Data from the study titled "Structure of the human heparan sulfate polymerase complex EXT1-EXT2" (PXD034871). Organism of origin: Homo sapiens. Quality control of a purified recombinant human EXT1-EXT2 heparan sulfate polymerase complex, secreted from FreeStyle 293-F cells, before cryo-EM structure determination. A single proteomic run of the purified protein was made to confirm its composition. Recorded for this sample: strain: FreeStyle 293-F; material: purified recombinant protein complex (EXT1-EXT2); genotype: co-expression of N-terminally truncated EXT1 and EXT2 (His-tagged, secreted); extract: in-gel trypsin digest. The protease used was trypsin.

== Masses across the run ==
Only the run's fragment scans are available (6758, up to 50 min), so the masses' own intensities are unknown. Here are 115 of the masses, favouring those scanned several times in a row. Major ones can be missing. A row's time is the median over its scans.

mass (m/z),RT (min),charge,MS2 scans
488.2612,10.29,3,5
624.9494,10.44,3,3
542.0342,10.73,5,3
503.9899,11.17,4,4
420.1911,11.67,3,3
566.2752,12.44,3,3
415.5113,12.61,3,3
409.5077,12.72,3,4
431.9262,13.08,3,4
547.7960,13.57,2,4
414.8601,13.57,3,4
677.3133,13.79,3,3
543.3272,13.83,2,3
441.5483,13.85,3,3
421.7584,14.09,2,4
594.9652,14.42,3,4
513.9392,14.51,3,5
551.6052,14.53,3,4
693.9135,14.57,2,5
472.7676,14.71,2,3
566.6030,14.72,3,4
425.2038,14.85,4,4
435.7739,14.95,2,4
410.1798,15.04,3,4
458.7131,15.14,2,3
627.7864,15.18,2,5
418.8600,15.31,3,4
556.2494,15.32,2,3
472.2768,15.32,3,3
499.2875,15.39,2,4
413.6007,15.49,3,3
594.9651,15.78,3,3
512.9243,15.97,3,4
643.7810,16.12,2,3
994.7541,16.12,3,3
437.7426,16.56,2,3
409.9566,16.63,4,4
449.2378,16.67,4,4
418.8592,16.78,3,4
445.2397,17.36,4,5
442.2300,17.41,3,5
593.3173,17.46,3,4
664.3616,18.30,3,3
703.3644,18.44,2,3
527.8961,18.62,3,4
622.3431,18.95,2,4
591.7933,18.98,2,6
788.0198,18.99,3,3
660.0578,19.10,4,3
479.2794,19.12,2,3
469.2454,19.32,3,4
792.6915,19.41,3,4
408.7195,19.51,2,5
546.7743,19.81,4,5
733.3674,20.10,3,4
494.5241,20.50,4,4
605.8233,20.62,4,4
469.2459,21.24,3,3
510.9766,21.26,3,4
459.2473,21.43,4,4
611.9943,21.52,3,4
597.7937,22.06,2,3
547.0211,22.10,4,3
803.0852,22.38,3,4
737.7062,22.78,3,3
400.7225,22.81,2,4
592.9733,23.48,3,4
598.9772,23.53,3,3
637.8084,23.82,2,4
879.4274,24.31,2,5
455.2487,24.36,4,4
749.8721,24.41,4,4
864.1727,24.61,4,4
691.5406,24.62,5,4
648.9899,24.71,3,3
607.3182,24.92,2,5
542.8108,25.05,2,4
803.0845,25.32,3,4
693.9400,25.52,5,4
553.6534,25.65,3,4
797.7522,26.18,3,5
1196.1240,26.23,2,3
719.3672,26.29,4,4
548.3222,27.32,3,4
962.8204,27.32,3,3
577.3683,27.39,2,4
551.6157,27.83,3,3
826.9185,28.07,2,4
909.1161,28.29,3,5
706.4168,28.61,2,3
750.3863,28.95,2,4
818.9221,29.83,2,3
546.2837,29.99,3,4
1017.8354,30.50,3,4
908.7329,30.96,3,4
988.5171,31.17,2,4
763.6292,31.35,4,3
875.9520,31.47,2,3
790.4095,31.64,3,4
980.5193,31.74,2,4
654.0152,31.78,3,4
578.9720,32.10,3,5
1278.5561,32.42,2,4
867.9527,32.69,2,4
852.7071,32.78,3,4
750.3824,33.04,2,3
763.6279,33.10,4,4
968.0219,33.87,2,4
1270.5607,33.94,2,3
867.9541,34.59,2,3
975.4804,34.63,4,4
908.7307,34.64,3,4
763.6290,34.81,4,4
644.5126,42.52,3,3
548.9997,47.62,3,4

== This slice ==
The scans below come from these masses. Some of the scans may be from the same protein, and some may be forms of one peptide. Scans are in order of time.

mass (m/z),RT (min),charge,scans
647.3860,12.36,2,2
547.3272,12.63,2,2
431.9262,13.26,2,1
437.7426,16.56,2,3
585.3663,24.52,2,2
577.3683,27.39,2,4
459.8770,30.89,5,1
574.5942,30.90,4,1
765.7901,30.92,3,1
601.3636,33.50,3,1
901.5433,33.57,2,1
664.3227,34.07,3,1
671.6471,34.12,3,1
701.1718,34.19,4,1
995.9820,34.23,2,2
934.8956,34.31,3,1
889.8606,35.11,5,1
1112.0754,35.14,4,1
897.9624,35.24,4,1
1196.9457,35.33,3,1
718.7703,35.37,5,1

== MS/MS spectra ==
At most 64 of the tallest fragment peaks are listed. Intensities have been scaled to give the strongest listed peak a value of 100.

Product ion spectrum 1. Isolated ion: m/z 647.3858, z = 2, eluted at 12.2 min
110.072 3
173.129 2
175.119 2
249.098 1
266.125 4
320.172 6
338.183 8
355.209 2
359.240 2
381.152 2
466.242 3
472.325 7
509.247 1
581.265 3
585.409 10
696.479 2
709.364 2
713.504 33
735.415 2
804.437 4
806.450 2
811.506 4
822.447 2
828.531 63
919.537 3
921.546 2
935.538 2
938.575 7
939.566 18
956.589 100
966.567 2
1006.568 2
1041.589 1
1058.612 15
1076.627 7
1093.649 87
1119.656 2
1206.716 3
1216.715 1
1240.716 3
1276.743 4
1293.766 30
Best match: SIHQDKILALR
Est. probability: 0.99
Fragment annotation:
y1: 175.119
y3: 359.240
y4: 472.325
y5: 585.409
y6: 713.504
y7: 828.531
y8: 956.589
y9: 1093.649
b3: 338.183
b4: 466.242
b5: 581.265
b6: 709.364
b7: 822.447
b8: 935.538
b9: 1006.568
b10: 1119.656
y6-NH3: 696.479
y7-NH3: 811.506
y8-H2O: 938.575
y8-NH3: 939.566
y9-NH3: 1076.627
b3-H2O: 320.172
b7-H2O: 804.437
a2: 173.129
p: 1293.766
internal HQ: 266.125
internal HQD: 381.152
internal HQDK: 509.247
immonium H: 110.072

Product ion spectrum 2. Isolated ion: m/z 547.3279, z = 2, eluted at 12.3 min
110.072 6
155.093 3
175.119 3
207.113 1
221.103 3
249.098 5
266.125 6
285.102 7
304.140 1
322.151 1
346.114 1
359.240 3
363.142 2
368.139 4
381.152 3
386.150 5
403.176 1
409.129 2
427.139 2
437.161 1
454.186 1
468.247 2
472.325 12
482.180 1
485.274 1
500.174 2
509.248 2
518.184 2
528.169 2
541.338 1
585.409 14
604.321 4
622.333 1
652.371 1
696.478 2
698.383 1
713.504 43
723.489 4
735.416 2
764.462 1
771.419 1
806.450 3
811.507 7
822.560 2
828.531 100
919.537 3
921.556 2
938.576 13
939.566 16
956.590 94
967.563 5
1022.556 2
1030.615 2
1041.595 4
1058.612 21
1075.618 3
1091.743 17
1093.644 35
Relative to scan 1, this peptide measures about 200.12 Da lighter. Recurring here: that scan's y1, y3, y4, y5, y6, y7 and y8. Moved by the same mass: that scan's b4 to 266.125 (b2 here), b5 to 381.152 (b3 here), b6 to 509.248 (b4 here), b7 to 622.333 (b5 here), b8 to 735.416 (b6 here).
Best match: HQDKILALR
Est. probability: 0.99
Fragment annotation:
y1: 175.119
y3: 359.240
y4: 472.325
y5: 585.409
y6: 713.504
y7: 828.531
y8: 956.590
b2: 266.125
b3: 381.152
b4: 509.248
b5: 622.333
b6: 735.416
b7: 806.450
b8: 919.537
y6-NH3: 696.478
y7-NH3: 811.507
y8-H2O: 938.576
y8-NH3: 939.566
b2-NH3: 249.098
b3-H2O: 363.142
b5-H2O: 604.321
p: 1093.644
internal QDKI: 485.274
immonium H: 110.072

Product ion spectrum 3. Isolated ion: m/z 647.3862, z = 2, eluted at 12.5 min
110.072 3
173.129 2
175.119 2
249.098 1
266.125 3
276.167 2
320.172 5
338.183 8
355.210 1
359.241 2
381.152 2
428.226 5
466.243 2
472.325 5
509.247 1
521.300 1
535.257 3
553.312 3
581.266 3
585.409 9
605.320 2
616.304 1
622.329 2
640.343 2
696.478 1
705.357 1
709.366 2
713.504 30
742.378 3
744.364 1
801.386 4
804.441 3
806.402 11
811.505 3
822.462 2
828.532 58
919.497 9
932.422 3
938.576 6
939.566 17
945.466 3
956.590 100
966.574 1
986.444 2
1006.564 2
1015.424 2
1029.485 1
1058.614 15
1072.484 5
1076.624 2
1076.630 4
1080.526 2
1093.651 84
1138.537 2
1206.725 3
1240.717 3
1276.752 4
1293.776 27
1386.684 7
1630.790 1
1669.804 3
The same precursor as scan 1 and at about the same time. Shared peaks include that scan's y1, y3, y4, y5, y6, y7, y8 and y9.
Best match: SIHQDKILALR
Est. probability: 0.99
Fragment annotation:
y1: 175.119
y3: 359.241
y4: 472.325
y5: 585.409
y6: 713.504
y7: 828.532
y8: 956.590
y9: 1093.651
y10: 1206.725
b3: 338.183
b4: 466.243
b5: 581.266
b6: 709.366
b9: 1006.564
y6-NH3: 696.478
y7-NH3: 811.505
y8-H2O: 938.576
y8-NH3: 939.566
y9-NH3: 1076.624
b3-H2O: 320.172
b7-H2O: 804.441
a2: 173.129
internal HQ: 266.125
internal HQD: 381.152
internal HQDK: 509.247
immonium H: 110.072

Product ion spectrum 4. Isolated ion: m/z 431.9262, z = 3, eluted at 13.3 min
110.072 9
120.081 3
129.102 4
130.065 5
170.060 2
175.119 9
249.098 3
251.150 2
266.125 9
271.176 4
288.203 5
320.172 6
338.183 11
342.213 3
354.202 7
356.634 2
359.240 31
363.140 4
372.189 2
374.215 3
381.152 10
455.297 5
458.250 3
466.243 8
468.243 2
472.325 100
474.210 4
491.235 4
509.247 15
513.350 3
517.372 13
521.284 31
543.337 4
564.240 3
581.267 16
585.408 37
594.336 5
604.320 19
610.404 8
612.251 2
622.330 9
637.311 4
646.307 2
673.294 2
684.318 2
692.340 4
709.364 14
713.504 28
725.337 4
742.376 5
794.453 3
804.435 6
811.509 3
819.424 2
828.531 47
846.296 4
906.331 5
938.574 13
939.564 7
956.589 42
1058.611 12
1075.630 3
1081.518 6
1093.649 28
The same neutral mass as scan 1, at another charge. The peaks in common include that scan's y1, y3, y4, y5, y6, y7, y8 and y9.
Best match: SIHQDKILALR
Est. probability: 0.99
Fragment annotation:
y1: 175.119
y2: 288.203
y3: 359.240
y4: 472.325
y5: 585.408
y6: 713.504
y7: 828.531
y8: 956.589
y9: 1093.649
b3: 338.183
b4: 466.243
b5: 581.267
b6: 709.364
y2-NH3: 271.176
y3-NH3: 342.213
y4-NH3: 455.297
y7-NH3: 811.509
y8-H2O: 938.574
y8-NH3: 939.564
y9-H2O: 1075.630
b3-H2O: 320.172
b5-NH3: 564.240
b6-NH3: 692.340
b7-H2O: 804.435
internal IH: 251.150
internal HQ: 266.125
internal QDK: 372.189
internal HQD: 381.152
internal HQDK: 509.247
immonium H: 110.072

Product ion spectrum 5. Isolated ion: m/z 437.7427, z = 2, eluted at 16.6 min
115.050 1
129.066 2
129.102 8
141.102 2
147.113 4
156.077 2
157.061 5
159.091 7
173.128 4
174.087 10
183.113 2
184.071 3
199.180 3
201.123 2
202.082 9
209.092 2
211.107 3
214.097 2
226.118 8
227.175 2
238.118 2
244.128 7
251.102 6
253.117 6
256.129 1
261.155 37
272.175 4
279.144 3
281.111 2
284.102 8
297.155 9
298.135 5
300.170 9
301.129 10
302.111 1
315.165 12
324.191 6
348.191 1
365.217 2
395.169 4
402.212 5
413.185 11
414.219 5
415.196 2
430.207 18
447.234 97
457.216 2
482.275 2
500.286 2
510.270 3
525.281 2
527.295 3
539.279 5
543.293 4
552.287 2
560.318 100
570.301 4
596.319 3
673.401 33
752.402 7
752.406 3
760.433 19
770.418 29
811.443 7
Best match: NSLIWNK
Est. probability: 0.99
Fragment annotation:
y1: 147.113
y2: 261.155
y3: 447.234
y4: 560.318
y5: 673.401
y6: 760.433
b2: 202.082
b3: 315.165
y1-H2O: 129.102
y2-NH3: 244.128
y3-NH3: 430.207
y4-NH3: 543.293
b2-H2O: 184.071
b3-H2O: 297.155
b3-NH3: 298.135
b5-H2O: 596.319
a2: 174.087
internal SL-CO: 173.128
internal SL-H2O: 183.113
internal LI-CO: 199.180
internal SL: 201.123
internal LI: 227.175
internal IW-CO: 272.175
internal IW: 300.170
internal WN: 301.129
internal SLIW: 500.286
internal LIWN: 527.295
immonium W: 159.091

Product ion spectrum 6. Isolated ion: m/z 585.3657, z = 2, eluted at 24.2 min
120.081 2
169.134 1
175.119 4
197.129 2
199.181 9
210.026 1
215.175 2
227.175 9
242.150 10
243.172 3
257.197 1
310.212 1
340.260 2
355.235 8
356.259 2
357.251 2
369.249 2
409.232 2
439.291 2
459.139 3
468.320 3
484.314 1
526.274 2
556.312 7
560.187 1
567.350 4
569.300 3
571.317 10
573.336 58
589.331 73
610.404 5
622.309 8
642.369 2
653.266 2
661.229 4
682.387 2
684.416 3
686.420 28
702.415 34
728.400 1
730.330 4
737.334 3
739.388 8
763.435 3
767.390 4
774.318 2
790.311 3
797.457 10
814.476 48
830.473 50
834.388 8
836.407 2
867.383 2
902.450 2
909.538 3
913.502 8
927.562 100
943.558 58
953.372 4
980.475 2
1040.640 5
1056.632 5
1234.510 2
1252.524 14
Best match: LLLQIP(+15.99)STIR
Est. probability: 0.55
Not ruled out: other - 0.45
Fragment annotation:
y1: 175.119
y5: 589.331
y6: 702.415
y7: 830.473
y8: 943.558
y9: 1056.632
b2: 227.175
b3: 340.260
b4: 468.320
y5-H2O: 571.317
a2: 199.181
internal LLQ: 355.235

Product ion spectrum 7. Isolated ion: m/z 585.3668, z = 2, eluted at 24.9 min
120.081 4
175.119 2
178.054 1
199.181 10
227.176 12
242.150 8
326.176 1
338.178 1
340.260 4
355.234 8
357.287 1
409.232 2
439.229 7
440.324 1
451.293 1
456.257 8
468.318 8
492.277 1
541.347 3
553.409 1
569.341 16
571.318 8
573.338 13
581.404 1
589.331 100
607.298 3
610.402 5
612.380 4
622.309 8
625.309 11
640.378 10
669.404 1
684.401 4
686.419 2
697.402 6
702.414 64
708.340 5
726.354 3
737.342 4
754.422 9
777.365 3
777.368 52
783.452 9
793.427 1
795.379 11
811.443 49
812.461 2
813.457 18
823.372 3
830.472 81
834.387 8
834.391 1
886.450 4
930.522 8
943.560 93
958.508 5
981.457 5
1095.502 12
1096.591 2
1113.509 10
Best match: LLLQIP(+15.99)STIR
Est. probability: 0.40
Not ruled out: other - 0.60
Fragment annotation:
y1: 175.119
y5: 589.331
y6: 702.414
y7: 830.472
y8: 943.560
b2: 227.176
b3: 340.260
b4: 468.318
b5: 581.404
y5-H2O: 571.318
y6-H2O: 684.401
y7-H2O: 812.461
b4-NH3: 451.293
a2: 199.181
a4: 440.324
a5: 553.409
internal LQ: 242.150
internal LLQ: 355.234

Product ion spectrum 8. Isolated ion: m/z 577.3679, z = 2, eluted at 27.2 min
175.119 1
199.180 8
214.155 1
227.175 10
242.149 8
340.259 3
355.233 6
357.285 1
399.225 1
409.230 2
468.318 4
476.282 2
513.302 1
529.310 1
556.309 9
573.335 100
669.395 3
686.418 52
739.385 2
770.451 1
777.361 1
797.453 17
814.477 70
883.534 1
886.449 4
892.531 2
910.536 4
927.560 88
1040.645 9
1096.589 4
Best match: LLLQIPSTIR
Est. probability: 0.99
Fragment annotation:
y1: 175.119
y4: 476.282
y5: 573.335
y6: 686.418
y7: 814.477
y8: 927.560
y9: 1040.645
b2: 227.175
b3: 340.259
b4: 468.318
y5-NH3: 556.309
y6-NH3: 669.395
y7-NH3: 797.453
y7-NH3++: 399.225
y8-NH3: 910.536
a2: 199.180
internal LQ-CO: 214.155
internal LQ: 242.149
internal LLQ: 355.233

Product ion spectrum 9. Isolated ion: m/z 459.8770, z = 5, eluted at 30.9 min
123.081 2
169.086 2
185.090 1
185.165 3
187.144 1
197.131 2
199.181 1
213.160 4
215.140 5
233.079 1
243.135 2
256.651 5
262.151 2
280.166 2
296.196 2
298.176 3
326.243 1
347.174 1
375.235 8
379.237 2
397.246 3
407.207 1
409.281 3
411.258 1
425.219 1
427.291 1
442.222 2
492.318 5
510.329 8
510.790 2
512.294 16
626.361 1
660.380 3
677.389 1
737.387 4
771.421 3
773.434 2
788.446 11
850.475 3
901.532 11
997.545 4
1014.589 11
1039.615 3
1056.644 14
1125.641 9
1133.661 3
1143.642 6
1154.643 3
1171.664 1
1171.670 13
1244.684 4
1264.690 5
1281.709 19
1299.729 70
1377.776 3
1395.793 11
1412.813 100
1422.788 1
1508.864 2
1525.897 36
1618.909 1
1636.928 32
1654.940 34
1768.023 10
Best match: IVLTTLEIIQDRIFKHISR
Est. probability: 0.99
Fragment annotation:
y2: 262.151
y3: 375.235
y4: 512.294
y4++: 256.651
y8: 1056.644
y9: 1171.670
y10: 1299.729
y11: 1412.813
y12: 1525.897
y13: 1654.940
y14: 1768.023
b2: 213.160
b3: 326.243
b4: 427.291
y8-NH3: 1039.615
y9-NH3: 1154.643
y10-H2O: 1281.709
y11-NH3: 1395.793
y12-NH3: 1508.864
y13-H2O: 1636.928
b4-H2O: 409.281
b5-H2O: 510.329
a2: 185.165
internal LT-CO: 187.144
internal LT-H2O: 197.131
internal LT: 215.140
internal LE: 243.135

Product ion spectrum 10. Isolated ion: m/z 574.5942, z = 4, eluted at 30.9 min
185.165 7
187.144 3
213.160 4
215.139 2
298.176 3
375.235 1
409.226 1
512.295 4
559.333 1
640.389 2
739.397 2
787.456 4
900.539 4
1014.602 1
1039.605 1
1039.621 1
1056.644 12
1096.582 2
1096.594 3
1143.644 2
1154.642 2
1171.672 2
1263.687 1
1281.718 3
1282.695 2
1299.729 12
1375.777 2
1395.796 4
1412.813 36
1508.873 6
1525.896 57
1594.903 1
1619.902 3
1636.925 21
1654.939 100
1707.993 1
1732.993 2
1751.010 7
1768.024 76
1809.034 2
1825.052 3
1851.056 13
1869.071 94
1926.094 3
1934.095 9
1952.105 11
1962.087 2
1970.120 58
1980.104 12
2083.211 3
Same neutral mass as scan 9, at another charge and at about the same time. The peaks in common include that scan's y4, y8, y9, y10, y11, y12, y13 and y14.
Best match: IVLTTLEIIQDRIFKHISR
Est. probability: 0.99
Fragment annotation:
y3: 375.235
y4: 512.295
y5: 640.389
y6: 787.456
y7: 900.539
y8: 1056.644
y9: 1171.672
y10: 1299.729
y11: 1412.813
y12: 1525.896
y13: 1654.939
y14: 1768.024
y15: 1869.071
y16: 1970.120
y17: 2083.211
b2: 213.160
y8-NH3: 1039.621
y9-NH3: 1154.642
y10-H2O: 1281.718
y10-NH3: 1282.695
y12-NH3: 1508.873
y13-H2O: 1636.925
y14-NH3: 1751.010
y15-H2O: 1851.056
y16-H2O: 1952.105
a2: 185.165
internal LT-CO: 187.144
internal LT: 215.139

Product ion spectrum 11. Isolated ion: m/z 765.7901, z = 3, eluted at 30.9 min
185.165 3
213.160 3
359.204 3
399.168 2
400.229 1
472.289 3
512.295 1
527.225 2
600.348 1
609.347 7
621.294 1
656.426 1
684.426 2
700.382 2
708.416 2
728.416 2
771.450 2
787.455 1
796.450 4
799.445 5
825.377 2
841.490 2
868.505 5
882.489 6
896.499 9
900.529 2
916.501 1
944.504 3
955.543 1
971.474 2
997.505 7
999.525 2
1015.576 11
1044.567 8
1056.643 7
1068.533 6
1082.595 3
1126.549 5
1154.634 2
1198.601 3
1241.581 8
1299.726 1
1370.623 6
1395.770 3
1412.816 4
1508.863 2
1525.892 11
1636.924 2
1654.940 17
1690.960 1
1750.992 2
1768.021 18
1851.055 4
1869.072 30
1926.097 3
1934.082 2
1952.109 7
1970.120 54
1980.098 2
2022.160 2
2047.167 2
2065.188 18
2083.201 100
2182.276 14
The same neutral mass as scan 9, in a different charge state and at about the same time. Shared peaks include scan 9's b2, y4, y8, y10, y11, y12, y13 and y14.
Best match: IVLTTLEIIQDRIFKHISR
Est. probability: 0.99
Fragment annotation:
y4: 512.295
y6: 787.455
y8: 1056.643
y10: 1299.726
y11: 1412.816
y12: 1525.892
y13: 1654.940
y14: 1768.021
y15: 1869.072
y16: 1970.120
y17: 2083.201
y18: 2182.276
b2: 213.160
y9-NH3: 1154.634
y11-NH3: 1395.770
y12-NH3: 1508.863
y13-H2O: 1636.924
y14-NH3: 1750.992
y15-H2O: 1851.055
y16-H2O: 1952.109
y17-H2O: 2065.188
a2: 185.165

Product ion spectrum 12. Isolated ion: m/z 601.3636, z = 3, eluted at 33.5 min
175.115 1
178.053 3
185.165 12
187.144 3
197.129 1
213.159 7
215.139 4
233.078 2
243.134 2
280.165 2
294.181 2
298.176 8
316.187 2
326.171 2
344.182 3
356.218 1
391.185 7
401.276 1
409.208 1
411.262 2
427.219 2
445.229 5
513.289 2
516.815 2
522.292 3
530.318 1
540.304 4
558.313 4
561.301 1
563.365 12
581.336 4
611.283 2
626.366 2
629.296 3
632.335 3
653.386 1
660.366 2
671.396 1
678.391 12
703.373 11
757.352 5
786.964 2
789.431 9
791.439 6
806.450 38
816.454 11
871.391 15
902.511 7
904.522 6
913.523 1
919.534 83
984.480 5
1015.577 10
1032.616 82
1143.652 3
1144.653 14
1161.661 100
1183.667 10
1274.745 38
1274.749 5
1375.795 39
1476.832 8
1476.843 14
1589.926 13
Relative to scan 10, the neutral mass is about 493.28 Da lighter. Shared peaks include scan 10's b2. Shifted by that mass: that scan's y6 to 294.181 (y2 here), y8 to 563.365 (y4 here), y9 to 678.391 (y5 here), y10 to 806.450 (y6 here), y11 to 919.534 (y7 here).
Best match: IVLTTLEIIQDRIFK
Est. probability: 0.99
Fragment annotation:
y2: 294.181
y4: 563.365
y5: 678.391
y6: 806.450
y7: 919.534
y8: 1032.616
y8++: 516.815
y9: 1161.661
y9++: 581.336
y10: 1274.745
y11: 1375.795
y12: 1476.843
y13: 1589.926
b2: 213.159
y6-NH3: 789.431
y7-NH3: 902.511
y9-H2O: 1143.652
a2: 185.165
internal LT-CO: 187.144
internal LT-H2O: 197.129
internal LT: 215.139
internal LE: 243.134
internal LTT-H2O: 298.176
internal LTT: 316.187
internal TLE-H2O: 326.171
internal TLE: 344.182
internal LEI: 356.218
internal TTLE: 445.229

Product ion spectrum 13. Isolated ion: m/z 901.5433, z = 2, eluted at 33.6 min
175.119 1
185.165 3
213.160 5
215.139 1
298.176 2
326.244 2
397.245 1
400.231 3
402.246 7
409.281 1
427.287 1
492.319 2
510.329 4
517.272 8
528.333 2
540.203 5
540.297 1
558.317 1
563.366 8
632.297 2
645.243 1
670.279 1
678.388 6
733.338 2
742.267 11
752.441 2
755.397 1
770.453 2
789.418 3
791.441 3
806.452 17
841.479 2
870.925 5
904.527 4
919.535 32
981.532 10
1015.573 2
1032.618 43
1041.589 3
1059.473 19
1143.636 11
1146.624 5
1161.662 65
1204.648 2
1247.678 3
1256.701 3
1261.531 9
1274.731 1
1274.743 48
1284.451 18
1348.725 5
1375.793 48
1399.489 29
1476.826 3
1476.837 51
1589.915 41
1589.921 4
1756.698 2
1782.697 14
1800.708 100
Same neutral mass as scan 12, in a different charge state and at about the same time. Shared peaks include scan 12's y6, y7, y8, y9, y10, y11, y12 and y13.
Best match: IVLTTLEIIQDRIFK
Est. probability: 0.99
Fragment annotation:
y4: 563.366
y5: 678.388
y6: 806.452
y7: 919.535
y8: 1032.618
y9: 1161.662
y10: 1274.743
y11: 1375.793
y12: 1476.837
y13: 1589.921
b2: 213.160
b3: 326.244
b4: 427.287
b5: 528.333
y6-NH3: 789.418
y9-H2O: 1143.636
b4-H2O: 409.281
b5-H2O: 510.329
a2: 185.165
internal LT: 215.139

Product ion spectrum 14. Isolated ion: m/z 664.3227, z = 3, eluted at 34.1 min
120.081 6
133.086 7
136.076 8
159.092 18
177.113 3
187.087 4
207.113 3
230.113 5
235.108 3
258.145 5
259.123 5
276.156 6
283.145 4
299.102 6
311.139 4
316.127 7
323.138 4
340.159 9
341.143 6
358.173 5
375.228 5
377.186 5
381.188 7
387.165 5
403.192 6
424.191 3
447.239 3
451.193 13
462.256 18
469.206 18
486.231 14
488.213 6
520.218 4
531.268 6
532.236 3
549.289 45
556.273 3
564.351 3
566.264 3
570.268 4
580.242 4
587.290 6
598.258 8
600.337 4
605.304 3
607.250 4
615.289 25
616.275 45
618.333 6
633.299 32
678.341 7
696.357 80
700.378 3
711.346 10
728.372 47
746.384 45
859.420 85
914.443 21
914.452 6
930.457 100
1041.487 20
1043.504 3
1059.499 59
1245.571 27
Best match: QQTQFLWEAYFSSVEK
Est. probability: 0.98
Fragment annotation:
y2: 276.156
y3: 375.228
y4: 462.256
y5: 549.289
y6: 696.357
y7: 859.420
y8: 930.457
y9: 1059.499
y10: 1245.571
b3: 358.173
b4: 486.231
b5: 633.299
b6: 746.384
y2-H2O: 258.145
y6-H2O: 678.341
y9-H2O: 1041.487
b3-H2O: 340.159
b3-NH3: 341.143
b4-NH3: 469.206
b5-H2O: 615.289
b5-NH3: 616.275
b6-H2O: 728.372
b7-H2O: 914.452
b8-H2O: 1043.504
a5: 605.304
internal AY-CO: 207.113
internal QT: 230.113
internal AY: 235.108
internal YF-CO: 283.145
internal YF: 311.139
internal WE: 316.127
internal WEA: 387.165
internal FLW: 447.239
immonium F: 120.081
immonium Y: 136.076
immonium W: 159.092

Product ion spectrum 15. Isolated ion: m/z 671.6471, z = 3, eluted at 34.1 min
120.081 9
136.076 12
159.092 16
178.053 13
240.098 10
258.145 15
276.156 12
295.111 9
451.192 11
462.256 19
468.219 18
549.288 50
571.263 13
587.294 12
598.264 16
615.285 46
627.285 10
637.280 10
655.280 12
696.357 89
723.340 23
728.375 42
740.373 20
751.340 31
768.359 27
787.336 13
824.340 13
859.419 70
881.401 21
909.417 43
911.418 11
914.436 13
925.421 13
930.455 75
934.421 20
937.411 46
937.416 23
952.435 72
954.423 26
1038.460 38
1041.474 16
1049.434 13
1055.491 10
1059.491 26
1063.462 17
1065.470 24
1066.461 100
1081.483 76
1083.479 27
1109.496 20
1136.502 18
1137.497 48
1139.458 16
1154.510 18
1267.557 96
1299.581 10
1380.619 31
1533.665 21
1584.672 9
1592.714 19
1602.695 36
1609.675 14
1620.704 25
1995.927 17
Relative to scan 14, the neutral mass is about 21.97 Da heavier. The peaks in common include that scan's y2, y4, y5, y6, y7 and y8. Moved by the same mass: scan 14's y9 to 1081.483, y10 to 1267.557.
Best match: QQTQFLWEAYFSSVEK + a sodium ion in place of a proton (+21.982 Da) (site open)
Est. probability: 0.90
Fragment annotation:
y2: 276.156
y4: 462.256
y5: 549.288
y6: 696.357
y7: 859.419
y8: 930.455
y9: 1081.483
y10: 1267.557
b8: 1083.479
b9: 1154.510
y2-H2O: 258.145
y9-H2O: 1063.462
y15-NH3++: 934.421
b2-NH3: 240.098
b4-H2O: 468.219
b5-H2O: 615.285
b6-H2O: 728.375
b8-H2O: 1065.470
b8-NH3: 1066.461
b9-H2O: 1136.502
b9-NH3: 1137.497
b10-H2O: 1299.581
b12-H2O: 1533.665
b13-H2O: 1620.704
a8: 1055.491
internal LWE(+21.98): 451.192
internal FLWE(+21.98): 598.264
immonium F: 120.081
immonium Y: 136.076
immonium W: 159.092

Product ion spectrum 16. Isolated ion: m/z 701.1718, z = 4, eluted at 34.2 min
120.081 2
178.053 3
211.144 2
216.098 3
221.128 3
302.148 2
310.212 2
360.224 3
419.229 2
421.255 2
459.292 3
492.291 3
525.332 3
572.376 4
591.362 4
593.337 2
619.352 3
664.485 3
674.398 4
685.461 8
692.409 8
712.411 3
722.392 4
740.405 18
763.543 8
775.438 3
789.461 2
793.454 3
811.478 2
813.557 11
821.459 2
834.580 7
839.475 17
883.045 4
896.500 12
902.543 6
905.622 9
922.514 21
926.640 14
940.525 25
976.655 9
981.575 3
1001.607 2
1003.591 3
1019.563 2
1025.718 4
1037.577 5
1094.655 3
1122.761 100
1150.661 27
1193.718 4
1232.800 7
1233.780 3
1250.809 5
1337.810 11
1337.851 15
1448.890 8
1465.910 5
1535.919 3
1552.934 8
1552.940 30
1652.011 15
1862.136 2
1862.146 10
Best match: FTAVIHAVTPLVSQSQPVLKLLVAAAK
Est. probability: 0.99
Fragment annotation:
y4: 360.224
y5: 459.292
y6: 572.376
y7: 685.461
y8: 813.557
y9: 926.640
y11: 1122.761
y12: 1250.809
y13: 1337.851
y14: 1465.910
y15: 1552.940
y16: 1652.011
y17++: 883.045
y18: 1862.146
b4: 419.229
b7: 740.405
b8: 839.475
b9: 940.525
b10: 1037.577
b11: 1150.661
y14-NH3: 1448.890
y15-NH3: 1535.919
b3-H2O: 302.148
b7-H2O: 722.392
b8-H2O: 821.459
b9-H2O: 922.514
b10-H2O: 1019.563
a2: 221.128
a7: 712.411
a8: 811.478
internal PL: 211.144
internal SQ: 216.098
internal PLV: 310.212
internal AVIH: 421.255
immonium F: 120.081

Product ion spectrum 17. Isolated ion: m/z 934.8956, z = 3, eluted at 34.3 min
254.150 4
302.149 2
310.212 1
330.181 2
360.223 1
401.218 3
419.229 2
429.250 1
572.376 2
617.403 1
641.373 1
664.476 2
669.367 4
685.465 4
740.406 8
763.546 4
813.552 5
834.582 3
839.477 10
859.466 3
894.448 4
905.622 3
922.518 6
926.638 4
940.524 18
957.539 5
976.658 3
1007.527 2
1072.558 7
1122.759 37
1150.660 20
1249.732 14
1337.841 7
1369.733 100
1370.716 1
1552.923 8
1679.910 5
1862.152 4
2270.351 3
Best match: FTAVIHAVTPLVSQSQPVLKLLVAAAK at M+1
Est. probability: 0.99
Fragment annotation:
y4: 360.223
y6: 572.376
y7: 685.465
y8: 813.552
y9: 926.638
y11: 1122.759
y13: 1337.841
y15: 1552.923
y18: 1862.152
y22: 2270.351
b4: 419.229
b6: 669.367
b7: 740.406
b8: 839.477
b9: 940.524
b11: 1150.660
b12: 1249.732
b16: 1679.910
y12-NH3++: 617.403
b3-H2O: 302.149
b4-H2O: 401.218
b9-H2O: 922.518
a6: 641.373
internal PLV: 310.212
internal PVLKLL: 664.476

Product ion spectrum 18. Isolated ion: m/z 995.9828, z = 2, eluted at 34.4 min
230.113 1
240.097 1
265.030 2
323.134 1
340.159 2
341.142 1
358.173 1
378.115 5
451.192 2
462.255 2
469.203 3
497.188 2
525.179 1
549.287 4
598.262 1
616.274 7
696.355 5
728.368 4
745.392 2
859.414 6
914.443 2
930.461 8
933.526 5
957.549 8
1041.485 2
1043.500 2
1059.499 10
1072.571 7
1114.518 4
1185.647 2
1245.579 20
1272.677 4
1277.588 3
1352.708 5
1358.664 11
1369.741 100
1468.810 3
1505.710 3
Same neutral mass as scan 14, at another charge and at about the same time. Recurring here: that scan's b3, y4, y5, y6, y7, y8, y9 and y10.
Best match: QQTQFLWEAYFSSVEK
Est. probability: 0.99
Fragment annotation:
y4: 462.255
y5: 549.287
y6: 696.355
y7: 859.414
y8: 930.461
y9: 1059.499
y10: 1245.579
y11: 1358.664
b3: 358.173
y9-H2O: 1041.485
b2-NH3: 240.097
b3-H2O: 340.159
b3-NH3: 341.142
b4-NH3: 469.203
b5-NH3: 616.274
b6-H2O: 728.368
b7-H2O: 914.443
b8-H2O: 1043.500
b10-H2O: 1277.588
internal QT: 230.113

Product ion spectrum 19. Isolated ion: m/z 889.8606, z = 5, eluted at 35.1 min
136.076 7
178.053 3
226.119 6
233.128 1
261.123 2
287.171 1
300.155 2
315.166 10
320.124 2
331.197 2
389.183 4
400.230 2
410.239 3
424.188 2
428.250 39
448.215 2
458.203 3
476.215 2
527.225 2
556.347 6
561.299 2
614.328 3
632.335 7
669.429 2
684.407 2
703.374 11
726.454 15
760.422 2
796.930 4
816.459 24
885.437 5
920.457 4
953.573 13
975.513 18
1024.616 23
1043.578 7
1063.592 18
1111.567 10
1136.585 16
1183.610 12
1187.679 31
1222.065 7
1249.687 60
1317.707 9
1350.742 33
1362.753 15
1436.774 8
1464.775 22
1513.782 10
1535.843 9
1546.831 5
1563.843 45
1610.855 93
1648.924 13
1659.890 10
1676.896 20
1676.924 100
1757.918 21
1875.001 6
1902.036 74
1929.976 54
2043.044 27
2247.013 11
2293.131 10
Best match: NSLIWNKHPGGLFVLPQYSSYLGDFPYYYANLGLKPPSK at M+1
Est. probability: 0.95
Fragment annotation:
y3: 331.197
y5: 556.347
y6: 669.429
y7: 726.454
y9: 953.573
y10: 1024.616
y11: 1187.679
y12: 1350.742
y14: 1610.855
y15: 1757.918
y17: 1929.976
y18: 2043.044
y20: 2293.131
b3: 315.166
b4: 428.250
b5: 614.328
b12: 1317.707
b13: 1464.775
b14: 1563.843
b15: 1676.924
b17: 1902.036
y14-H2O++: 796.930
b4-H2O: 410.239
b8-H2O: 975.513
b15-NH3: 1659.890
b20-NH3++: 1111.567
a3: 287.171
a13: 1436.774
a14: 1535.843
a15: 1648.924
internal PQ: 226.119
internal PY-CO: 233.128
internal PY: 261.123
internal GDF: 320.124
internal PQY: 389.183
internal PYY: 424.188
internal PQYS: 476.215
immonium Y: 136.076

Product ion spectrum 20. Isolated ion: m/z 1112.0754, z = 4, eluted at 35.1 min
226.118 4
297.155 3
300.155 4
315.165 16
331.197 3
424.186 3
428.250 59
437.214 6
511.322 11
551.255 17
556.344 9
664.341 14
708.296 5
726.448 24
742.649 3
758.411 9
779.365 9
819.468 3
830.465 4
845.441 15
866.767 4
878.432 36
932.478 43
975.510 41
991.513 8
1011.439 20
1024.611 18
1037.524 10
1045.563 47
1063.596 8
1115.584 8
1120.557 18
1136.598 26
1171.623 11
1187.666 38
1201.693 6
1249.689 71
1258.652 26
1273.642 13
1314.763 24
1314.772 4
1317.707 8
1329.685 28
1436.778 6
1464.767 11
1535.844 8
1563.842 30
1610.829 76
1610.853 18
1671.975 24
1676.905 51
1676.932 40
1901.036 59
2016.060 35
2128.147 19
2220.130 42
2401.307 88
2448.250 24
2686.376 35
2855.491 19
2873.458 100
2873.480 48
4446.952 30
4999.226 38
Best match: NSLIWNKHPGGLFVLPQYSSYLGDFPYYYANLGLKPPSK at M+1
Est. probability: 0.65
Not ruled out: NSLIWNKHPGGLFVLPQ(+0.98)YSSYLGDFPYYYANLGLKPPSK - 0.20
Fragment annotation (top candidate):
y3: 331.197
y5: 556.344
y7: 726.448
y10: 1024.611
y11: 1187.666
y14: 1610.853
b3: 315.165
b4: 428.250
b12: 1317.707
b13: 1464.767
b14: 1563.842
b15: 1676.932
b3-H2O: 297.155
b8-H2O: 975.510
a13: 1436.778
a14: 1535.844
internal PYY: 424.186

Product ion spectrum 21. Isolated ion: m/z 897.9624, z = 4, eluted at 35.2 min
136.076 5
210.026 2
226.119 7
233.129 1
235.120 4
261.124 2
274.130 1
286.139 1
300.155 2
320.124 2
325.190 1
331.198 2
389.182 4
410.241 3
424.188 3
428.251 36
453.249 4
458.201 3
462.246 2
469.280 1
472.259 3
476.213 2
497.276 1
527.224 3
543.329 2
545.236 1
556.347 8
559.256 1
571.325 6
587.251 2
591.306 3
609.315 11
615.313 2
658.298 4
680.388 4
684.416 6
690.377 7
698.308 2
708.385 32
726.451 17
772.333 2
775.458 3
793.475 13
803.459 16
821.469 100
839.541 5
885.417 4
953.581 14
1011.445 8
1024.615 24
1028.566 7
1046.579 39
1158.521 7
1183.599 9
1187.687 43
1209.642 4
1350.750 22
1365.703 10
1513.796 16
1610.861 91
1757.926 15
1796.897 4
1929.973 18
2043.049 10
Best match: HPGGLFVLPQYSSYLGDFPYYYANLGLKPPSK
Est. probability: 0.99
Fragment annotation:
y3: 331.198
y4: 428.251
y5: 556.347
y7: 726.451
y8: 839.541
y9: 953.581
y10: 1024.615
y11: 1187.687
y12: 1350.750
y13: 1513.796
y14: 1610.861
y15: 1757.926
y17: 1929.973
y18: 2043.049
b2: 235.120
b5: 462.246
b6: 609.315
b7: 708.385
b8: 821.469
b10: 1046.579
b11: 1209.642
y4-H2O: 410.241
b3-H2O: 274.130
b6-H2O: 591.306
b7-H2O: 690.377
b8-H2O: 803.459
b10-H2O: 1028.566
b13-H2O: 1365.703
a7: 680.388
a8: 793.475
internal PQ: 226.119
internal PY-CO: 233.129
internal PY: 261.124
internal LGD: 286.139
internal GDF: 320.124
internal PGGL: 325.190
internal PQY: 389.182
internal PYY: 424.188
internal PGGLF: 472.259
internal PQYS: 476.213
internal PGGLFV: 571.325
internal PYYY: 587.251
internal PYYYAN: 772.333
immonium Y: 136.076

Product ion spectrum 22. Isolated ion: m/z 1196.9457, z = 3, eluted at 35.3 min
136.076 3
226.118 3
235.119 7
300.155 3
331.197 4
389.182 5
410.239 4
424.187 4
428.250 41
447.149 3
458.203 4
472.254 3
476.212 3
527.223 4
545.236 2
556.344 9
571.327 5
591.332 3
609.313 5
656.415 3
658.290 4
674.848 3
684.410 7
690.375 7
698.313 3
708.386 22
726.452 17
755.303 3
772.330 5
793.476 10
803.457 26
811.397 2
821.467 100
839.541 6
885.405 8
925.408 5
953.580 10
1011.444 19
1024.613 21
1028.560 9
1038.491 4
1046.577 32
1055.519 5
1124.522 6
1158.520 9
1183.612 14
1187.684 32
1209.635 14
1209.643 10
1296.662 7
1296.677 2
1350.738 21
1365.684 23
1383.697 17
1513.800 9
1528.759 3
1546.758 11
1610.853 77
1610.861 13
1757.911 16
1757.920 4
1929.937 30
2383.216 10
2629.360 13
The same neutral mass as scan 21, in a different charge state and at about the same time. The peaks in common include that scan's y8, y9, y10, y11, y12, y13, y14 and y15.
Best match: HPGGLFVLPQYSSYLGDFPYYYANLGLKPPSK
Est. probability: 0.99
Fragment annotation:
y3: 331.197
y4: 428.250
y5: 556.344
y7: 726.452
y8: 839.541
y9: 953.580
y10: 1024.613
y11: 1187.684
y12: 1350.738
y13: 1513.800
y14: 1610.861
y15: 1757.920
b2: 235.119
b6: 609.313
b7: 708.386
b8: 821.467
b10: 1046.577
b11: 1209.643
b12: 1296.677
b13: 1383.697
b14: 1546.758
y4-H2O: 410.239
b7-H2O: 690.375
b8-H2O: 803.457
b10-H2O: 1028.560
b13-H2O: 1365.684
b14-H2O: 1528.759
a8: 793.476
internal PQ: 226.118
internal PQY: 389.182
internal PYY: 424.187
internal PGGLF: 472.254
internal PQYS: 476.212
internal PGGLFV: 571.327
internal PYYYA: 658.290
internal PYYYAN: 772.330
immonium Y: 136.076

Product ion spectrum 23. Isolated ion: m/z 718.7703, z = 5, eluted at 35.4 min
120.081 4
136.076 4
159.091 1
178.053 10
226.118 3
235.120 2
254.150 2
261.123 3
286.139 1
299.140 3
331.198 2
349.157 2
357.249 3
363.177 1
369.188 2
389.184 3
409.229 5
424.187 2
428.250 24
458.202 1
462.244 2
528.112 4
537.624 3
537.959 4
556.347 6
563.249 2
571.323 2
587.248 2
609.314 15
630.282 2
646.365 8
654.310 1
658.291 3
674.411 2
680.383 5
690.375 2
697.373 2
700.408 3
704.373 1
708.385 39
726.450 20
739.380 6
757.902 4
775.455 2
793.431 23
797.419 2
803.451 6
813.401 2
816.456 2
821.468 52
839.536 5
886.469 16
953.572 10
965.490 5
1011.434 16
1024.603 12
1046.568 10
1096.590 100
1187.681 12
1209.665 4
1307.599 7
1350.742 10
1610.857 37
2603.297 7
Best match: HPGGLFVLPQYSSYLGDFPYYYANLGLKPPSK at M+1
Est. probability: 0.99
Fragment annotation:
y3: 331.198
y4: 428.250
y5: 556.347
y7: 726.450
y8: 839.536
y9: 953.572
y10: 1024.603
y11: 1187.681
y12: 1350.742
y14: 1610.857
y14+++: 537.624
y17++: 965.490
b2: 235.120
b4: 349.157
b5: 462.244
b6: 609.314
b7: 708.385
b8: 821.468
b10: 1046.568
y14-NH3++: 797.419
b7-H2O: 690.375
b8-H2O: 803.451
a7: 680.383
internal PQ: 226.118
internal PY: 261.123
internal LGD: 286.139
internal PQY: 389.184
internal PYY: 424.187
internal PQYSS: 563.249
internal PGGLFV: 571.323
internal PYYY: 587.248
internal PYYYA: 658.291
immonium F: 120.081
immonium Y: 136.076
y14+++ iso1: 537.959

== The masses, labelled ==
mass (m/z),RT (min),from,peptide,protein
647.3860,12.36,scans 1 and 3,SIHQDKILALR,EXT1
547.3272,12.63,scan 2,HQDKILALR,EXT1
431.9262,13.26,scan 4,SIHQDKILALR,EXT1
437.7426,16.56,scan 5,NSLIWNK,EXT1
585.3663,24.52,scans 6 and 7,LLLQIP(+15.99)STIR (uncertain),"EXT1, if the peptide is right"
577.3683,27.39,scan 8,LLLQIPSTIR,EXT1
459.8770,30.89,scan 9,IVLTTLEIIQDRIFKHISR,EXT1
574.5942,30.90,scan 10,IVLTTLEIIQDRIFKHISR,EXT1
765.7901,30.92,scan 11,IVLTTLEIIQDRIFKHISR,EXT1
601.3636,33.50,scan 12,IVLTTLEIIQDRIFK,EXT1
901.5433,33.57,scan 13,IVLTTLEIIQDRIFK,EXT1
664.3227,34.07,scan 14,QQTQFLWEAYFSSVEK,EXT1
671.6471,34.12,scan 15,"QQTQFLWEAYFSSVEK and a sodium ion in place of a proton (+21.982 Da), position not fixed by the fragments",EXT1
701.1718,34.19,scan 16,FTAVIHAVTPLVSQSQPVLKLLVAAAK,EXT1
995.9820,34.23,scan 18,QQTQFLWEAYFSSVEK,EXT1
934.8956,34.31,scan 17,FTAVIHAVTPLVSQSQPVLKLLVAAAK at M+1,EXT1
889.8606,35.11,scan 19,NSLIWNKHPGGLFVLPQYSSYLGDFPYYYANLGLKPPSK at M+1,EXT1
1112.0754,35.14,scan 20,NSLIWNKHPGGLFVLPQYSSYLGDFPYYYANLGLKPPSK at M+1 (uncertain),EXT1
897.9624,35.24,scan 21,HPGGLFVLPQYSSYLGDFPYYYANLGLKPPSK,EXT1
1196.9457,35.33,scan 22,HPGGLFVLPQYSSYLGDFPYYYANLGLKPPSK,EXT1
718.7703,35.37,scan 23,HPGGLFVLPQYSSYLGDFPYYYANLGLKPPSK at M+1,EXT1

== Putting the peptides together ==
- Scans 1, 2, 3, 4, 5, 8, 9, 10, 11, 12, 13, 14, 15, 16, 17, 18, 19, 20, 21, 22 and 23: 10 peptides of Exostosin-1 (EXT1, Q16394). These scans cover residues 385-506 of its 746 residues. Scans 6 and 7 may belong here too.